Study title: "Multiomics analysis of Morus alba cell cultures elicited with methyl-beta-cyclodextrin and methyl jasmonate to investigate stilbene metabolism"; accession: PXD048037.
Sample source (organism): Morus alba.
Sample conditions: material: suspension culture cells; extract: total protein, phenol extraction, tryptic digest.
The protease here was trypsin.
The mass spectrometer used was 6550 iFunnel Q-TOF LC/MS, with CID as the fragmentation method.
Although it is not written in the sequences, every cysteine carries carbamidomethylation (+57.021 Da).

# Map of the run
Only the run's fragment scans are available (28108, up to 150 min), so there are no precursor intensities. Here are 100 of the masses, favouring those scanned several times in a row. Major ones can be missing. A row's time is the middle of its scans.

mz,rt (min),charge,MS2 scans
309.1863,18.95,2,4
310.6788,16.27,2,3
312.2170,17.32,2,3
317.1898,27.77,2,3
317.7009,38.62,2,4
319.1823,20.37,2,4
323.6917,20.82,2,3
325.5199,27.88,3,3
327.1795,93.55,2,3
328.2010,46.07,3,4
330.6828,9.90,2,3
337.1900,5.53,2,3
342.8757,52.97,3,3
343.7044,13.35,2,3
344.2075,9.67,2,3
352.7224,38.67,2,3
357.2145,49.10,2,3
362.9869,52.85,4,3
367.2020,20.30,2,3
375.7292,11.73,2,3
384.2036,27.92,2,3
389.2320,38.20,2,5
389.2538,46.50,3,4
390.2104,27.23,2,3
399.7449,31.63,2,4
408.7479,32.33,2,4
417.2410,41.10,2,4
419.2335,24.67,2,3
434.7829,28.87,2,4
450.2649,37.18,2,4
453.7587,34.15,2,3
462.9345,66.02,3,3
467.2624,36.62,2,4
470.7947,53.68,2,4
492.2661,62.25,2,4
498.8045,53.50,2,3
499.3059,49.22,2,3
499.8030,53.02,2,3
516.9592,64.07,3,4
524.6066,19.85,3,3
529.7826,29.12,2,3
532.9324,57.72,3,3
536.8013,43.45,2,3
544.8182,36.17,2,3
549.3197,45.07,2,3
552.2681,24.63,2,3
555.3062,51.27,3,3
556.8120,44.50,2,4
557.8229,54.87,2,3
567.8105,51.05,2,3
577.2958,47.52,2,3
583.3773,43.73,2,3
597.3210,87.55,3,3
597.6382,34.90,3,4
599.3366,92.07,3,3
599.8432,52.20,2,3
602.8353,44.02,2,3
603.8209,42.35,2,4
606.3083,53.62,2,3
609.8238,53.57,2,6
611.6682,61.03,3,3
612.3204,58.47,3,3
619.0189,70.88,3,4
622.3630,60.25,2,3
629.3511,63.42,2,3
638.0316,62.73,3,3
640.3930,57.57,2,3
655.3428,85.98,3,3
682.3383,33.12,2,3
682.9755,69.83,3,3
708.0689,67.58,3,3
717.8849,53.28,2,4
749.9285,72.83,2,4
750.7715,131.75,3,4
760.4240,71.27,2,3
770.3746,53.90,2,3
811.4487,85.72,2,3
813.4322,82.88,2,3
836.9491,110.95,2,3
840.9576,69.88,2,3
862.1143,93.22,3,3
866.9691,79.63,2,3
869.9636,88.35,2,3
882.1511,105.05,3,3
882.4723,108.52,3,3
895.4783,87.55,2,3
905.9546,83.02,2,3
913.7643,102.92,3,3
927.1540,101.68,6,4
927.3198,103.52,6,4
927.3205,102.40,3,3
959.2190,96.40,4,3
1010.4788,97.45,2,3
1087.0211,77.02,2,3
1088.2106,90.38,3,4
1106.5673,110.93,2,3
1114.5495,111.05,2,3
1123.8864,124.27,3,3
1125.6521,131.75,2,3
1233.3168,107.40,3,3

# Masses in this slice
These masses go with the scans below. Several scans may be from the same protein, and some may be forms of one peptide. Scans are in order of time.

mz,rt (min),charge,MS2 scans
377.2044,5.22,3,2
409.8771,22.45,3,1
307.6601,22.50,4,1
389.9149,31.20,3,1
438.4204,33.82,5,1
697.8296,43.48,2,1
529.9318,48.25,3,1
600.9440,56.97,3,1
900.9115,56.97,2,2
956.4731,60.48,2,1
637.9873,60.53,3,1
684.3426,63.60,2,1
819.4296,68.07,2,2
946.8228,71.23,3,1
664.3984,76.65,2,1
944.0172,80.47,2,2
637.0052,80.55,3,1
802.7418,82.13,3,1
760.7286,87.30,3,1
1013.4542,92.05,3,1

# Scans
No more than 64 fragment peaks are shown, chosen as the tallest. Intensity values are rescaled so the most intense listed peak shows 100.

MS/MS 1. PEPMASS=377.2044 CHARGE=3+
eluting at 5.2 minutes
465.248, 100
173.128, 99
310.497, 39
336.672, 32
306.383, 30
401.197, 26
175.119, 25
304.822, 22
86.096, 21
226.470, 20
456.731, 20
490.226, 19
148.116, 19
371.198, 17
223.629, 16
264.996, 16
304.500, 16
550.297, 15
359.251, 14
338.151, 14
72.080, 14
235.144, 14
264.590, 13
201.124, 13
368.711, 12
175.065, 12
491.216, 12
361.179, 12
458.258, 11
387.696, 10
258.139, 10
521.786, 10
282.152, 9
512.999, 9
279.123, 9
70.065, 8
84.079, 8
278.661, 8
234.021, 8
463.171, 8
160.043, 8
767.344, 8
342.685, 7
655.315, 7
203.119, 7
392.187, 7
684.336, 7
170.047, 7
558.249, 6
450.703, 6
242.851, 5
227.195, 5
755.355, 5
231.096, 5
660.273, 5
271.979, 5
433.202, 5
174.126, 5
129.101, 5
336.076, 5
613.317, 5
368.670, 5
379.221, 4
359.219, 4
Plausible peptides:
1) SLKEPERDR, probability 0.99
Source protein: 60S ribosomal protein L12 (L484_007651, W9R6G5, Morus notabilis)
Ion assignments: {"175.12": "y1+", "223.63": "y3++", "336.67": "y5++", "401.20": "y6++", "465.25": "y7++", "310.50": "y7+++", "521.79": "y8++", "201.12": "b2+", "458.26": "b4+", "342.69": "b6++", "655.32": "y5-NH3+", "392.19": "y6-H2O++", "456.73": "y7-NH3++", "173.13": "a2+", "371.20": "precursor-H2O+++", "70.07": "immonium P", "86.10": "immonium L/I"}

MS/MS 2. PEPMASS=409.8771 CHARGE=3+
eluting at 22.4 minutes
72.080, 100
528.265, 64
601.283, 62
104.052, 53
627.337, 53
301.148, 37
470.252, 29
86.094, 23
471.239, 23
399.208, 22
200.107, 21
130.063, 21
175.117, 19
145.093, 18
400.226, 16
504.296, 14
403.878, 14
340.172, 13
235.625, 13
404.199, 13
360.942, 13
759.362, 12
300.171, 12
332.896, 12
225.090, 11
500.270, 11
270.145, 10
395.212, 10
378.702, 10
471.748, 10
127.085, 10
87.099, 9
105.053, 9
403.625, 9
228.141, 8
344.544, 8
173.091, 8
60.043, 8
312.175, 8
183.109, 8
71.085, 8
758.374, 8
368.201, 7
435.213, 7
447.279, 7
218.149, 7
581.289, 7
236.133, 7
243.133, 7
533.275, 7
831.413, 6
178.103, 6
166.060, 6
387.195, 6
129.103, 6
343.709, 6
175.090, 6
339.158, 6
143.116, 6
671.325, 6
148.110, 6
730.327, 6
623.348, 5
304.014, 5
Plausible peptides:
1) RAGWGVMASHR, probability 0.99
Source protein: phosphopyruvate hydratase (L484_003561, W9RDF9, Morus notabilis)
Ion assignments: {"175.12": "y1+", "312.18": "y2+", "399.21": "y3+", "200.11": "y3++", "470.25": "y4+", "235.63": "y4++", "601.28": "y5+", "301.15": "y5++", "228.14": "b2+", "471.24": "b4+", "528.27": "b5+", "627.34": "b6+", "758.37": "b7+", "500.27": "a5+", "403.88": "precursor-H2O+++", "404.20": "precursor-NH3+++", "72.08": "immonium V", "104.05": "immonium M"}

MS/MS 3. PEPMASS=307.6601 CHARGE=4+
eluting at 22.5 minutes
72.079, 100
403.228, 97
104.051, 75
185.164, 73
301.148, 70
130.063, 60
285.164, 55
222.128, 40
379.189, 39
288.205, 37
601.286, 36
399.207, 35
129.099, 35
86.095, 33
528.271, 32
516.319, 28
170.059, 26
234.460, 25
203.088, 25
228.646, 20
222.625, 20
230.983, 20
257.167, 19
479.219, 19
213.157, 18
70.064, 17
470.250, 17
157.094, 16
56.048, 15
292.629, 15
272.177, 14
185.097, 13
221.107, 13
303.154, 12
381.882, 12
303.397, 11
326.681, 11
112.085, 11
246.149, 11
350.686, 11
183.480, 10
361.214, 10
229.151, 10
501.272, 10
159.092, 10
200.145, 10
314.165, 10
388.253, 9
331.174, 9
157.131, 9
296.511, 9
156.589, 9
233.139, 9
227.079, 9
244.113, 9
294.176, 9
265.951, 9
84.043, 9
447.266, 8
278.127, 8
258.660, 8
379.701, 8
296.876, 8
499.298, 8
The same neutral mass as scan 2, in a different charge state and at about the same time. Shared peaks include scan 2's b5+, y3+, y4+, y5+ and y5++.
Plausible peptides:
1) RAGWGVMASHR, probability 0.99
Source protein: phosphopyruvate hydratase (L484_003561, W9RDF9, Morus notabilis)
Ion assignments: {"399.21": "y3+", "470.25": "y4+", "601.29": "y5+", "301.15": "y5++", "350.69": "y6++", "379.19": "y7++", "285.16": "b3+", "528.27": "b5+", "292.63": "y5-NH3++", "257.17": "a3+", "303.15": "precursor-H2O++++", "303.40": "precursor-NH3++++", "72.08": "immonium V", "104.05": "immonium M", "159.09": "immonium W"}

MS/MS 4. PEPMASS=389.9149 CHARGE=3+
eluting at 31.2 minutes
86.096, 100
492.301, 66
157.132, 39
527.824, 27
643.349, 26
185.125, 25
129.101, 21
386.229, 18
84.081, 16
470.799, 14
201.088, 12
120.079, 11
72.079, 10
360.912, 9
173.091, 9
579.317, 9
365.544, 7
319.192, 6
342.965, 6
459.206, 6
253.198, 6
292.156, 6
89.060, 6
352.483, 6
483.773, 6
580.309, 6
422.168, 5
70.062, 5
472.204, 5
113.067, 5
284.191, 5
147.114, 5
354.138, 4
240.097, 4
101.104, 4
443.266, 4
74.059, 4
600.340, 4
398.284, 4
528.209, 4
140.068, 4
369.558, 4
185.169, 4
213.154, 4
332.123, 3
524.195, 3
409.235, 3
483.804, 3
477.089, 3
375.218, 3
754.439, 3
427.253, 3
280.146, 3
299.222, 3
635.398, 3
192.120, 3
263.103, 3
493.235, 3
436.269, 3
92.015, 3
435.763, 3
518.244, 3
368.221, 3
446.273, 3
Plausible peptides:
1) IALVKPEK[Carbamyl]AR, probability 0.75
Source protein: Programmed cell death protein 5 (L484_010634, W9RM62, Morus notabilis), if the peptide is right
Ion assignments: {"643.35": "y5+", "386.23": "y6++", "435.76": "y7++", "492.30": "y8++", "527.82": "y9++", "185.13": "b2+", "427.25": "y7-NH3++", "157.13": "a2+", "72.08": "immonium V", "84.08": "immonium K-NH3", "86.10": "immonium L/I", "436.27": "y7++ iso1"}

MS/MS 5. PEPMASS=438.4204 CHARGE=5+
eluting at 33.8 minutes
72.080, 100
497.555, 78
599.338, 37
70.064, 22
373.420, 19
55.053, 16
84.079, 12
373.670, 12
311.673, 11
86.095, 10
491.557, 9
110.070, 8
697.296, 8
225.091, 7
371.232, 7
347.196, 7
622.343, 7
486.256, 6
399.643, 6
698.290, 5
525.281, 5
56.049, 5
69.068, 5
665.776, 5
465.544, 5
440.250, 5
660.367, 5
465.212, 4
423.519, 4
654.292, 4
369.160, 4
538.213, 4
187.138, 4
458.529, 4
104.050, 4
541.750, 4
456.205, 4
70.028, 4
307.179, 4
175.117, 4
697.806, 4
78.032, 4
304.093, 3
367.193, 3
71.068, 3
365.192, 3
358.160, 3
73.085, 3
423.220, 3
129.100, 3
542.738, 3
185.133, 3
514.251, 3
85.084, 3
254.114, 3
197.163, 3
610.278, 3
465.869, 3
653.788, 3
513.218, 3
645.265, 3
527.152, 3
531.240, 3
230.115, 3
Plausible peptides:
1) KLEDIVPSSHNCDAPHVNR, probability 0.75
Ion assignments: {"175.12": "y1+", "525.28": "y4+", "622.34": "y5+", "311.67": "y5++", "347.20": "y6++", "541.75": "y9++", "610.28": "y10++", "653.79": "y11++", "697.30": "y12++", "465.21": "y12+++", "497.56": "y13+++", "371.23": "b3+", "486.26": "b4+", "599.34": "b5+", "645.27": "y11-NH3++", "358.16": "LED internal", "70.06": "immonium P", "72.08": "immonium V", "86.10": "immonium L/I", "110.07": "immonium H", "71.07": "immonium P iso1", "465.54": "y12+++ iso1", "654.29": "y11++ iso1"}

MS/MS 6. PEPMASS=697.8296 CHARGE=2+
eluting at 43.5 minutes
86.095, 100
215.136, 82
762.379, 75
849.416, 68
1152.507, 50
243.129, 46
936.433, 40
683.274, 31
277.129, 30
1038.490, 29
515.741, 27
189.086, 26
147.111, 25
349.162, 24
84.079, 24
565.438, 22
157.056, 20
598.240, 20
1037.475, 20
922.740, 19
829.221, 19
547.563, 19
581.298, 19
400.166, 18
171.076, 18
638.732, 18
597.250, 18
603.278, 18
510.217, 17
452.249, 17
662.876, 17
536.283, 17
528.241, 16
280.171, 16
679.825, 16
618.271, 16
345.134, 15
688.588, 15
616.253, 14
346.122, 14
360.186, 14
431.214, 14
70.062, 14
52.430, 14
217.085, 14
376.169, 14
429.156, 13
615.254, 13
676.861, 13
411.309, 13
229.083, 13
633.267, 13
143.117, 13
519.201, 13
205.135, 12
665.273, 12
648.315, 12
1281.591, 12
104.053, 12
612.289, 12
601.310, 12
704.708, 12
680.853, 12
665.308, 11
Plausible peptides:
1) IEDTSSPEDVFR, probability 0.99
Source protein: Large proline-rich protein BAG6 (L484_011666, W9RF91, Morus notabilis)
Ion assignments: {"536.28": "y4+", "665.31": "y5+", "762.38": "y6+", "849.42": "y7+", "936.43": "y8+", "1037.48": "y9+", "1152.51": "y10+", "243.13": "b2+", "633.27": "b6+", "615.25": "b6-H2O+", "215.14": "a2+", "346.12": "EDT internal", "429.16": "SPED internal", "70.06": "immonium P", "86.10": "immonium L/I"}

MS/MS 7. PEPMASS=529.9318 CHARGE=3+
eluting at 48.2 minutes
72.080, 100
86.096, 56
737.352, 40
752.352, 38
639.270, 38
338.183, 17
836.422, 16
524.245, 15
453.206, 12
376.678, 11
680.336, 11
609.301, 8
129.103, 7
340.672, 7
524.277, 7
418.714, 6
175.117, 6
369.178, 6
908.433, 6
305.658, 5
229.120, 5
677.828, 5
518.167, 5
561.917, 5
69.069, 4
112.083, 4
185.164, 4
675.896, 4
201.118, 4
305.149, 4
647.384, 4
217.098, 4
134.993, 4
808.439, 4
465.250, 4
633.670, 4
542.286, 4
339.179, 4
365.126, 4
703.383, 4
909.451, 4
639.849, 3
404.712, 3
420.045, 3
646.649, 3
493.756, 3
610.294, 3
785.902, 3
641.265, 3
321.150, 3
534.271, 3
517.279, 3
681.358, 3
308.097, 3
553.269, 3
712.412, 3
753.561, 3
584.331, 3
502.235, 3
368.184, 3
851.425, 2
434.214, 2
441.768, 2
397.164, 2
Plausible peptides:
1) HSIDVGAGVIDADYR, probability 0.99
Source protein: Deoxyuridine 5'-triphosphate nucleotidohydrolase (L484_021183, W9RT19, Morus notabilis)
Ion assignments: {"175.12": "y1+", "524.25": "y4+", "639.27": "y5+", "752.35": "y6+", "376.68": "y6++", "851.43": "y7+", "908.43": "y8+", "338.18": "b3+", "453.21": "b4+", "609.30": "b6+", "305.15": "b6++", "680.34": "b7+", "340.67": "b7++", "737.35": "b8+", "369.18": "b8++", "836.42": "b9+", "418.71": "b9++", "321.15": "y2-NH3+", "534.27": "b5-H2O+", "72.08": "immonium V", "86.10": "immonium L/I"}

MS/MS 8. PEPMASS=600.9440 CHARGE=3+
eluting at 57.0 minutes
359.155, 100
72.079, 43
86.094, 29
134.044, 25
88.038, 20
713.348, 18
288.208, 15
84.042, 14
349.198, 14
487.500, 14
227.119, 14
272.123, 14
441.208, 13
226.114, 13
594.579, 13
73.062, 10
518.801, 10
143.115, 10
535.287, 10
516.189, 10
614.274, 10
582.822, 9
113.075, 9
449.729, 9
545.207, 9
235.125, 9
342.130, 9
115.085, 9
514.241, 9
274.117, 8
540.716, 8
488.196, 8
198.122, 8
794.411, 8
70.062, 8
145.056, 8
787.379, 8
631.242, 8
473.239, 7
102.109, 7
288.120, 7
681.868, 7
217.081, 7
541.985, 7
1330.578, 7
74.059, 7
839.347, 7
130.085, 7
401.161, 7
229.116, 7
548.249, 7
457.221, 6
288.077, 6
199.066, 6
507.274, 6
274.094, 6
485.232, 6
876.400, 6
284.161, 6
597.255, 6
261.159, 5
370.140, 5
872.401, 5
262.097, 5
Plausible peptides:
1) DLQQEVTDGDVEIPQD, probability 0.90
Source protein: 60S ribosomal protein L12 (L484_007651, W9R6G5, Morus notabilis)
Ion assignments: {"134.04": "y1+", "262.10": "y2+", "359.16": "y3+", "872.40": "y8+", "229.12": "b2+", "485.23": "b4+", "614.27": "b5+", "713.35": "b6+", "342.13": "y3-NH3+", "597.26": "b5-NH3+", "88.04": "a1+", "272.12": "GDV internal", "401.16": "GDVE internal", "70.06": "immonium P", "72.08": "immonium V", "74.06": "immonium T", "86.09": "immonium L/I"}

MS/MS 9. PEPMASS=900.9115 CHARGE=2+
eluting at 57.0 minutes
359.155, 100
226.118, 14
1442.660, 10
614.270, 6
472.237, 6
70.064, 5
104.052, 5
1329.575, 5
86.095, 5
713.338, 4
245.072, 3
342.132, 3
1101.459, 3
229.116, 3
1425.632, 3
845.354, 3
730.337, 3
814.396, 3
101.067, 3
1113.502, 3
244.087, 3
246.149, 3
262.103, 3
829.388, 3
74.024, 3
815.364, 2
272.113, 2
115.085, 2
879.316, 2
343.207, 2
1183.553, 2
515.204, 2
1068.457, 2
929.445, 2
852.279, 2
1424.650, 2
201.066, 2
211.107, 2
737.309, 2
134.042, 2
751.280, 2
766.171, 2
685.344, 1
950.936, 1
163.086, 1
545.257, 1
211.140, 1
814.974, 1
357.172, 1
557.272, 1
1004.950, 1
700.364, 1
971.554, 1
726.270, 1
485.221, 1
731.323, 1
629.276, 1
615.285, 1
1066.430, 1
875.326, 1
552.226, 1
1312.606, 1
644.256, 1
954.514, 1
Same neutral mass as scan 8, at another charge and at about the same time. The peaks in common include that scan's b2+, b5+, b6+, y1+, y2+ and y3+.
Plausible peptides:
1) DLQQEVTDGDVEIPQD, probability 0.99
Source protein: 60S ribosomal protein L12 (L484_007651, W9R6G5, Morus notabilis)
Ion assignments: {"134.04": "y1+", "262.10": "y2+", "359.16": "y3+", "472.24": "y4+", "700.36": "y6+", "815.36": "y7+", "229.12": "b2+", "357.17": "b3+", "614.27": "b5+", "713.34": "b6+", "814.40": "b7+", "1101.46": "b10+", "1329.58": "b12+", "1442.66": "b13+", "244.09": "y2-H2O+", "245.07": "y2-NH3+", "342.13": "y3-NH3+", "211.11": "b2-H2O+", "1424.65": "b13-H2O+", "1425.63": "b13-NH3+", "685.34": "a6+", "226.12": "PQ internal", "70.06": "immonium P", "86.10": "immonium L/I"}

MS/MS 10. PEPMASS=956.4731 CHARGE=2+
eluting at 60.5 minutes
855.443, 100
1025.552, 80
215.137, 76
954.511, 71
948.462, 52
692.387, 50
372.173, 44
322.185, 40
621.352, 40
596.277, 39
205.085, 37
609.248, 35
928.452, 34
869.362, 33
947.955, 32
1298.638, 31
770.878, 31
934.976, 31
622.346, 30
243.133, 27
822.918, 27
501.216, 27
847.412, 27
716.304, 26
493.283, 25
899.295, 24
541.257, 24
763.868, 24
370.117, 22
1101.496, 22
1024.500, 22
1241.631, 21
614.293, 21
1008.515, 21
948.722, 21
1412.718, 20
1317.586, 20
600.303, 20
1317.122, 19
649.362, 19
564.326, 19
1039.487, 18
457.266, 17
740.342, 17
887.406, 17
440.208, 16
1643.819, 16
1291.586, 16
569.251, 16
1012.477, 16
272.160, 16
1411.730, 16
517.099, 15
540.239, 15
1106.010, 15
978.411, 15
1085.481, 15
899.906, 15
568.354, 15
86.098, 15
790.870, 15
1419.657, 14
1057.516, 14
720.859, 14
Plausible peptides:
1) IEEELGSEAVYAGAK[Carbamyl]FR, probability 0.90
Source protein: phosphopyruvate hydratase (L484_003561, W9RDF9, Morus notabilis)
Ion assignments: {"322.19": "y2+", "493.28": "y3+", "564.33": "y4+", "621.35": "y5+", "692.39": "y6+", "855.44": "y7+", "954.51": "y8+", "1025.55": "y9+", "1241.63": "y11+", "1298.64": "y12+", "1411.73": "y13+", "770.88": "y14++", "243.13": "b2+", "372.17": "b3+", "501.22": "b4+", "614.29": "b5+", "887.41": "b8+", "1057.52": "b10+", "1291.59": "b12+", "1419.66": "b14+", "1008.52": "y9-NH3+", "740.34": "b7-H2O+", "1039.49": "b10-H2O+", "215.14": "a2+", "947.96": "precursor-NH3++", "86.10": "immonium L/I", "948.46": "precursor-NH3++ iso1"}

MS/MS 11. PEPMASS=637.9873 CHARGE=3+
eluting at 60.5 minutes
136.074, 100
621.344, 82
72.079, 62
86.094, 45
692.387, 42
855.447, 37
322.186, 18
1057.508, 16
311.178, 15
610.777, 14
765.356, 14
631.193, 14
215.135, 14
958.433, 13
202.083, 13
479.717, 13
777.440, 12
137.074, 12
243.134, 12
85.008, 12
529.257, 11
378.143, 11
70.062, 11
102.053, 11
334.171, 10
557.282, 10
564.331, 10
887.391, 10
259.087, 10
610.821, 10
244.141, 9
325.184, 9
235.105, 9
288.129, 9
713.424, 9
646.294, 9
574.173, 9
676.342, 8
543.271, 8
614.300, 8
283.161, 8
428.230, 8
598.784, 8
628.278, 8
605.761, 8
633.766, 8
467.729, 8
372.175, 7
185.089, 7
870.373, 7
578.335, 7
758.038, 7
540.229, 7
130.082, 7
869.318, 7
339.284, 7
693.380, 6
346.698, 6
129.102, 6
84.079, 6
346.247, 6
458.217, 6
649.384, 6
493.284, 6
The same neutral mass as scan 10, at another charge and at about the same time. Recurring here: scan 10's b8+, b10+, y2+, y3+, y4+, y5+, y6+ and y7+.
Plausible peptides:
1) IEEELGSEAVYAGAK[Carbamyl]FR, probability 0.90
Source protein: phosphopyruvate hydratase (L484_003561, W9RDF9, Morus notabilis)
Ion assignments: {"322.19": "y2+", "493.28": "y3+", "564.33": "y4+", "621.34": "y5+", "311.18": "y5++", "692.39": "y6+", "346.70": "y6++", "855.45": "y7+", "428.23": "y7++", "243.13": "b2+", "372.18": "b3+", "614.30": "b5+", "887.39": "b8+", "958.43": "b9+", "1057.51": "b10+", "215.14": "a2+", "72.08": "immonium V", "86.09": "immonium L/I", "136.07": "immonium Y"}

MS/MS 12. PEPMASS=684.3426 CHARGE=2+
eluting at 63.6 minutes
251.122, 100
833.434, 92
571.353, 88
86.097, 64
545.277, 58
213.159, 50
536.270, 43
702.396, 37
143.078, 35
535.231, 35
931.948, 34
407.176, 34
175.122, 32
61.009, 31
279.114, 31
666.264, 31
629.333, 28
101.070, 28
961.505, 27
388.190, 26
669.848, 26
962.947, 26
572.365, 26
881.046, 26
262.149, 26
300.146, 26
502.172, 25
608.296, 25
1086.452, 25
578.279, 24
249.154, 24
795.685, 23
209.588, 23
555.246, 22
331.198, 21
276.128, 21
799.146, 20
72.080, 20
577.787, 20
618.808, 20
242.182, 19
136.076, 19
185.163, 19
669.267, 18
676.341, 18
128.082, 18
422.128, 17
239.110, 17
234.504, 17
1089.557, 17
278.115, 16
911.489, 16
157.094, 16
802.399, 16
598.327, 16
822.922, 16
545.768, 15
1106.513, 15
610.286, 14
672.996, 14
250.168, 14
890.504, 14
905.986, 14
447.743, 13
Plausible peptides:
1) MFQQMMPIVSR, probability 0.90
Source protein: Large proline-rich protein BAG6 (L484_011666, W9RF91, Morus notabilis)
Ion assignments: {"175.12": "y1+", "262.15": "y2+", "571.35": "y5+", "702.40": "y6+", "833.43": "y7+", "961.51": "y8+", "1089.56": "y9+", "545.28": "y9++", "618.81": "y10++", "279.11": "b2+", "407.18": "b3+", "535.23": "b4+", "666.26": "b5+", "1106.51": "b9+", "536.27": "y9-H2O++", "251.12": "a2+", "185.16": "IV-CO internal", "213.16": "IV internal", "72.08": "immonium V", "86.10": "immonium L/I", "101.07": "immonium Q"}

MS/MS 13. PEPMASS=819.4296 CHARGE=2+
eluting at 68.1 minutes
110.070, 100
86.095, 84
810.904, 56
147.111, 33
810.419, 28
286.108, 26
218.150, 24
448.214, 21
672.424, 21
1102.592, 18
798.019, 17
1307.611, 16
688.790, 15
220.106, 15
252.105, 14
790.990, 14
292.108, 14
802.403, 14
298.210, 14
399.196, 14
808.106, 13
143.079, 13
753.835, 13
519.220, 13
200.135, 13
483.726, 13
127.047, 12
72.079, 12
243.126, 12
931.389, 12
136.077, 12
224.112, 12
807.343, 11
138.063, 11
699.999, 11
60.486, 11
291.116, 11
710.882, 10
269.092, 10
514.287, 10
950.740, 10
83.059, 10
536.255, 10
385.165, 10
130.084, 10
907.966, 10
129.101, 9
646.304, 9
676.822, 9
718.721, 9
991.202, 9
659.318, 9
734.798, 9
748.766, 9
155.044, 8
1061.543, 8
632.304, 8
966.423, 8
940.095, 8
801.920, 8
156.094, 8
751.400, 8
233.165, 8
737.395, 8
Plausible peptides:
1) HNGNISLDDVIEIAK, probability 0.90
Source protein: 60S ribosomal protein L12 (L484_007651, W9R6G5, Morus notabilis)
Ion assignments: {"147.11": "y1+", "218.15": "y2+", "672.42": "y6+", "1102.59": "y10+", "252.11": "b2+", "536.26": "b5+", "966.42": "b9+", "1307.61": "b12+", "129.10": "y1-H2O+", "130.08": "y1-NH3+", "291.12": "b3-H2O+", "519.22": "b5-NH3+", "224.11": "a2+", "810.42": "precursor-H2O++", "810.90": "precursor-NH3++", "399.20": "NGNI internal", "72.08": "immonium V", "86.10": "immonium L/I", "110.07": "immonium H"}

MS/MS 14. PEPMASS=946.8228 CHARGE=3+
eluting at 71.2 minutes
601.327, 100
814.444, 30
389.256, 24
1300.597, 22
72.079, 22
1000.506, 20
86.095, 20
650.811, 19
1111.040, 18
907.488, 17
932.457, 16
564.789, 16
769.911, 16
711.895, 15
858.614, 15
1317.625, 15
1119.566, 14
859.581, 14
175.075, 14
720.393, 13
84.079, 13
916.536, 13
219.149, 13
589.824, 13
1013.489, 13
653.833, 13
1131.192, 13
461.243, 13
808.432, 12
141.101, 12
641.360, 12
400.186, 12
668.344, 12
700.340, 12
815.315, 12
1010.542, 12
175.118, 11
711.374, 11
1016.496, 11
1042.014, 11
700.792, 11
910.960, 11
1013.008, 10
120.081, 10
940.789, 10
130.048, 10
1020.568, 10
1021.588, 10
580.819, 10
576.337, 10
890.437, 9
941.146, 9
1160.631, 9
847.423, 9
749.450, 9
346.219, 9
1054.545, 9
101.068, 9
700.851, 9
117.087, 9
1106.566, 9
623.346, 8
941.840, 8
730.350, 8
Plausible peptides:
1) VGQISHSVVLGTFNVGDQGEGGVPDLTR, probability 0.90
Source protein: Large proline-rich protein BAG6 (L484_011666, W9RF91, Morus notabilis)
Ion assignments: {"175.12": "y1+", "389.26": "y3+", "601.33": "y5+", "814.44": "y8+", "1000.51": "y10+", "564.79": "y11++", "1300.60": "y13+", "650.81": "y13++", "700.34": "y14++", "808.43": "b8+", "907.49": "b9+", "1020.57": "b10+", "589.82": "b12++", "720.39": "b14++", "769.91": "b15++", "1013.01": "b20++", "1119.57": "b23++", "1160.63": "b12-H2O+", "580.82": "b12-H2O++", "711.37": "b14-H2O++", "847.42": "b17-NH3++", "910.96": "b18-H2O++", "1111.04": "b23-NH3++", "941.15": "precursor-NH3+++", "72.08": "immonium V", "86.10": "immonium L/I", "120.08": "immonium F"}

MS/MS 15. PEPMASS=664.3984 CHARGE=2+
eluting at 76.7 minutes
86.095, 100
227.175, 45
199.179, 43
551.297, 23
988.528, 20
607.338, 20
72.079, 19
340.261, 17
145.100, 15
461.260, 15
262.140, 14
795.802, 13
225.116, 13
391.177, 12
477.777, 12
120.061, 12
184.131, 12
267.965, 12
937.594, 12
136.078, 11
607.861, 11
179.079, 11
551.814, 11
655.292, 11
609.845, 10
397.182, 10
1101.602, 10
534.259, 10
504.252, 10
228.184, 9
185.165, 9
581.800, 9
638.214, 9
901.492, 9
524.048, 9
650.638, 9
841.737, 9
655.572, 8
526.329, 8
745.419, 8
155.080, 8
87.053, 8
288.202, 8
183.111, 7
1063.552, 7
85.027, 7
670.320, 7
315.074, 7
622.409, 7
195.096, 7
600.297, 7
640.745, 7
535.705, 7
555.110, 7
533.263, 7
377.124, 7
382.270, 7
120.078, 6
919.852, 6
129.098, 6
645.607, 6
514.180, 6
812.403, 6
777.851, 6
Plausible peptides:
1) LLISGVGALIEDK, probability 0.99
Source protein: ATP-dependent zinc metalloprotease FTSH 4 (L484_019494, W9R3M1, Morus notabilis)
Ion assignments: {"262.14": "y2+", "391.18": "y3+", "745.42": "y7+", "901.49": "y9+", "988.53": "y10+", "1101.60": "y11+", "607.86": "y12++", "227.18": "b2+", "340.26": "b3+", "937.59": "b10+", "199.18": "a2+", "72.08": "immonium V", "86.10": "immonium L/I"}

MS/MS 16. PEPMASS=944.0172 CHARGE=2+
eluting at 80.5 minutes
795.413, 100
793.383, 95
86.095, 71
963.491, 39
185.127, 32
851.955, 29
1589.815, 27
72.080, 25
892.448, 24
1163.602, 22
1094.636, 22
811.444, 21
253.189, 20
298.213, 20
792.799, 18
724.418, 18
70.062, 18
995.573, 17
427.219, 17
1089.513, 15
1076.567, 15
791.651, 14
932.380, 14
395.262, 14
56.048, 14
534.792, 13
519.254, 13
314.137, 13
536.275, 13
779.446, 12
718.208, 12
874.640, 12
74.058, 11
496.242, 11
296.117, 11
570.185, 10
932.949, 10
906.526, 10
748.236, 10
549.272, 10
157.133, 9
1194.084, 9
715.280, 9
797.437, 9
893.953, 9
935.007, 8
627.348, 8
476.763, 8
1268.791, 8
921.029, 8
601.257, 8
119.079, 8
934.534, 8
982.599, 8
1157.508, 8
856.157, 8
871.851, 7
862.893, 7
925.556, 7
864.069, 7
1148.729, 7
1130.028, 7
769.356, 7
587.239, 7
Plausible peptides:
1) ALIPTDLSIAVPEGTYAR, probability 0.90
Source protein: Deoxyuridine 5'-triphosphate nucleotidohydrolase (L484_021183, W9RT19, Morus notabilis)
Ion assignments: {"793.38": "y7+", "892.45": "y8+", "963.49": "y9+", "1076.57": "y10+", "1163.60": "y11+", "1589.82": "y15+", "795.41": "y15++", "851.96": "y16++", "185.13": "b2+", "298.21": "b3+", "395.26": "b4+", "724.42": "b7+", "811.44": "b8+", "995.57": "b10+", "1094.64": "b11+", "549.27": "y5-H2O+", "906.53": "b9-H2O+", "157.13": "a2+", "935.01": "precursor-H2O++", "427.22": "IPTD internal", "70.06": "immonium P", "72.08": "immonium V", "86.10": "immonium L/I"}

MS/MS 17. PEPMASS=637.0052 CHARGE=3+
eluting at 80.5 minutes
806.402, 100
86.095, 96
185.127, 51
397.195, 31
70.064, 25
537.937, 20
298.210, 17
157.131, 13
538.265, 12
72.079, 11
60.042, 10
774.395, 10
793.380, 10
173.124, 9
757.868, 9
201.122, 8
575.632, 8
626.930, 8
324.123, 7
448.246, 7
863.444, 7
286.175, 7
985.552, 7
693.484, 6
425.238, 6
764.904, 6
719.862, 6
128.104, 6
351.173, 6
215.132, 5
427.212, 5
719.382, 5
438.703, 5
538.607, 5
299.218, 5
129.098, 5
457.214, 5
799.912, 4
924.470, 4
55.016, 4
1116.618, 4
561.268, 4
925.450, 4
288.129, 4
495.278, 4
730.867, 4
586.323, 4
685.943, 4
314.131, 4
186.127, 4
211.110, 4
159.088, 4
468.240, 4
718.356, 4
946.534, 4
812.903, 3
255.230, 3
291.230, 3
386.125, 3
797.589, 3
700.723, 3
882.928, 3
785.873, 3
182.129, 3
Plausible peptides: not identified

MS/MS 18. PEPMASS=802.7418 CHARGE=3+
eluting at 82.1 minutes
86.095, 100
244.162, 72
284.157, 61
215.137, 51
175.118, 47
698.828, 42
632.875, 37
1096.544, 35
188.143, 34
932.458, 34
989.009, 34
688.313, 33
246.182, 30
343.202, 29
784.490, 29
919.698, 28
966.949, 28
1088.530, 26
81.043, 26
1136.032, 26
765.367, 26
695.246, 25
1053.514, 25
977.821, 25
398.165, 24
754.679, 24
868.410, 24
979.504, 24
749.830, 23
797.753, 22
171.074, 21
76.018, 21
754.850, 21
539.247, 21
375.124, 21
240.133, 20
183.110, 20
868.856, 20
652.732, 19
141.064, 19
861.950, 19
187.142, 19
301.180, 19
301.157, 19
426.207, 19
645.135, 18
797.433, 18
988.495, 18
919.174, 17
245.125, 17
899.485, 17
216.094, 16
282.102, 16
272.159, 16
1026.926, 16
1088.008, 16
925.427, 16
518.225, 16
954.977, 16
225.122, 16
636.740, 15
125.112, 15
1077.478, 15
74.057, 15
Plausible peptides: no reliable match

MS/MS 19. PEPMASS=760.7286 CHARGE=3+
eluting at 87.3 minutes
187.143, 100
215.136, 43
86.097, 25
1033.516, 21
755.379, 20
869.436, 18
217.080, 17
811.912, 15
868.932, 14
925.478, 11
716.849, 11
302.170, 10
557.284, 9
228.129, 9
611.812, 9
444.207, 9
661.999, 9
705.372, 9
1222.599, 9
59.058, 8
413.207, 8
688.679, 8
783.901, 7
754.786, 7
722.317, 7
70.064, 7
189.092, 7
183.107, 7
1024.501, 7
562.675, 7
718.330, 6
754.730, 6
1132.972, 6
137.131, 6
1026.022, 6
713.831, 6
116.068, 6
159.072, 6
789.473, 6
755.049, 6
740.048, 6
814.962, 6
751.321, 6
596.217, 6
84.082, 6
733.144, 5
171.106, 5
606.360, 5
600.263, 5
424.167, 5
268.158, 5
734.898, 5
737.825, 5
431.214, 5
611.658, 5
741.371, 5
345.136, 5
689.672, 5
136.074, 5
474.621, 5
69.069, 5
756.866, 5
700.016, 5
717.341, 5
Plausible peptides:
1) TLSELNITSVPTFHFFQNGK, probability 0.90
Source protein: Thioredoxin O1 (L484_009848, W9R4T1, Morus notabilis)
Ion assignments: {"1024.50": "y8+", "1222.60": "y10+", "611.81": "y10++", "755.38": "y13++", "811.91": "y14++", "868.93": "y15++", "925.48": "y16++", "1033.52": "y18++", "215.14": "b2+", "302.17": "b3+", "431.21": "b4+", "413.21": "b4-H2O+", "187.14": "a2+", "754.73": "precursor-H2O+++", "755.05": "precursor-NH3+++", "217.08": "SE internal", "444.21": "SELN internal", "70.06": "immonium P", "84.08": "immonium K-NH3", "86.10": "immonium L/I", "869.44": "y15++ iso1"}

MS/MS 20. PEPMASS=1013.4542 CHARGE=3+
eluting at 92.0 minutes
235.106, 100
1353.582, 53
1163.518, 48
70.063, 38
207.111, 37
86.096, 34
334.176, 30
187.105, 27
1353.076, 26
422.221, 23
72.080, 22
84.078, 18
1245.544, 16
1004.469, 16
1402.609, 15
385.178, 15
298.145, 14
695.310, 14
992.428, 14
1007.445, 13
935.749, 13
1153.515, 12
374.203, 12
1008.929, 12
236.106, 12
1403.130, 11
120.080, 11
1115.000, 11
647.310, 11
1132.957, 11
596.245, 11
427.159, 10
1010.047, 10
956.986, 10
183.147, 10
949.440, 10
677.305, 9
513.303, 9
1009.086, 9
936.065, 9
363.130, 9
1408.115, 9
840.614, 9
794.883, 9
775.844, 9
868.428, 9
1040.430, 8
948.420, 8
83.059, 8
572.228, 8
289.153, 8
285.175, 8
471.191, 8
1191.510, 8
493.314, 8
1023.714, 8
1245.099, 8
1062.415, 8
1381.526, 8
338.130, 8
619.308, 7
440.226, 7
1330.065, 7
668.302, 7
Plausible peptides:
1) SFVSEYPIVSIEDPFDQDDWEHYAK, carrying a sodium ion in place of a proton (+21.982 Da) at an undetermined site, probability 0.40
Source protein: phosphopyruvate hydratase (L484_003561, W9RDF9, Morus notabilis), if the peptide is right
Ion assignments: {"647.31": "y5+", "948.42": "y7+", "1191.51": "y9+", "775.84": "y12++", "1008.93": "y16++", "1115.00": "y18++", "1163.52": "y19++", "1353.08": "y22++", "1402.61": "y23++", "235.11": "b2+", "334.18": "b3+", "695.31": "b6-H2O+", "207.11": "a2+", "1007.45": "precursor-H2O+++", "70.06": "immonium P", "72.08": "immonium V", "86.10": "immonium L/I", "120.08": "immonium F", "1353.58": "y22++ iso1"}

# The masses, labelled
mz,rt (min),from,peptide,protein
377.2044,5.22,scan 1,SLKEPERDR,60S ribosomal protein L12 (W9R6G5)
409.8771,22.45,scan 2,RAGWGVMASHR,phosphopyruvate hydratase (W9RDF9)
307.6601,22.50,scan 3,RAGWGVMASHR,phosphopyruvate hydratase (W9RDF9)
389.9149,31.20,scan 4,IALVKPEK[Carbamyl]AR (uncertain),"Programmed cell death protein 5 (W9RM62), if the peptide is right"
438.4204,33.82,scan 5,KLEDIVPSSHNCDAPHVNR (uncertain),-
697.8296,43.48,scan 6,IEDTSSPEDVFR,Large proline-rich protein BAG6 (W9RF91)
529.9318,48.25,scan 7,HSIDVGAGVIDADYR,Deoxyuridine 5'-triphosphate nucleotidohydrolase (W9RT19)
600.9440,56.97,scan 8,DLQQEVTDGDVEIPQD,60S ribosomal protein L12 (W9R6G5)
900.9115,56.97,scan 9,DLQQEVTDGDVEIPQD,60S ribosomal protein L12 (W9R6G5)
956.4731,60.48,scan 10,IEEELGSEAVYAGAK[Carbamyl]FR,phosphopyruvate hydratase (W9RDF9)
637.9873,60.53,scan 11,IEEELGSEAVYAGAK[Carbamyl]FR,phosphopyruvate hydratase (W9RDF9)
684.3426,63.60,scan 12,MFQQMMPIVSR,Large proline-rich protein BAG6 (W9RF91)
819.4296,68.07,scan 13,HNGNISLDDVIEIAK,60S ribosomal protein L12 (W9R6G5)
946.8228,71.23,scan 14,VGQISHSVVLGTFNVGDQGEGGVPDLTR,Large proline-rich protein BAG6 (W9RF91)
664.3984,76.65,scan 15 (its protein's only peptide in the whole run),LLISGVGALIEDK,ATP-dependent zinc metalloprotease FTSH 4 (W9R3M1) (rests on one peptide)
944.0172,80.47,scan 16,ALIPTDLSIAVPEGTYAR,Deoxyuridine 5'-triphosphate nucleotidohydrolase (W9RT19)
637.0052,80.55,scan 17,unassigned,-
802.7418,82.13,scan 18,unassigned,-
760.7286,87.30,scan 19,TLSELNITSVPTFHFFQNGK,Thioredoxin O1 (W9R4T1)
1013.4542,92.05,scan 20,"SFVSEYPIVSIEDPFDQDDWEHYAK and a sodium ion in place of a proton (+21.982 Da), position not fixed by the fragments (only a guess)","phosphopyruvate hydratase (W9RDF9), if the peptide is right"

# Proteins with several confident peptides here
- Scans 1, 8, 9 and 13: 3 peptides of 60S ribosomal protein L12 (L484_007651, W9R6G5, Morus notabilis). These scans cover residues 85-93, 101-115 and 151-166 of its 166 residues.
- Scans 2, 3, 10 and 11: 2 peptides of phosphopyruvate hydratase (L484_003561, W9RDF9, Morus notabilis). These scans cover residues 371-381 and 422-438 of its 444 residues. Scan 20 may belong here too.
- Scans 6, 12 and 14: 3 peptides of Large proline-rich protein BAG6 (L484_011666, W9RF91, Morus notabilis). These scans cover residues 132-159, 669-679 and 729-740 of its 790 residues.
- Scans 7 and 16: 2 peptides of Deoxyuridine 5'-triphosphate nucleotidohydrolase (L484_021183, W9RT19, Morus notabilis). These scans cover residues 74-91 and 102-116 of its 173 residues.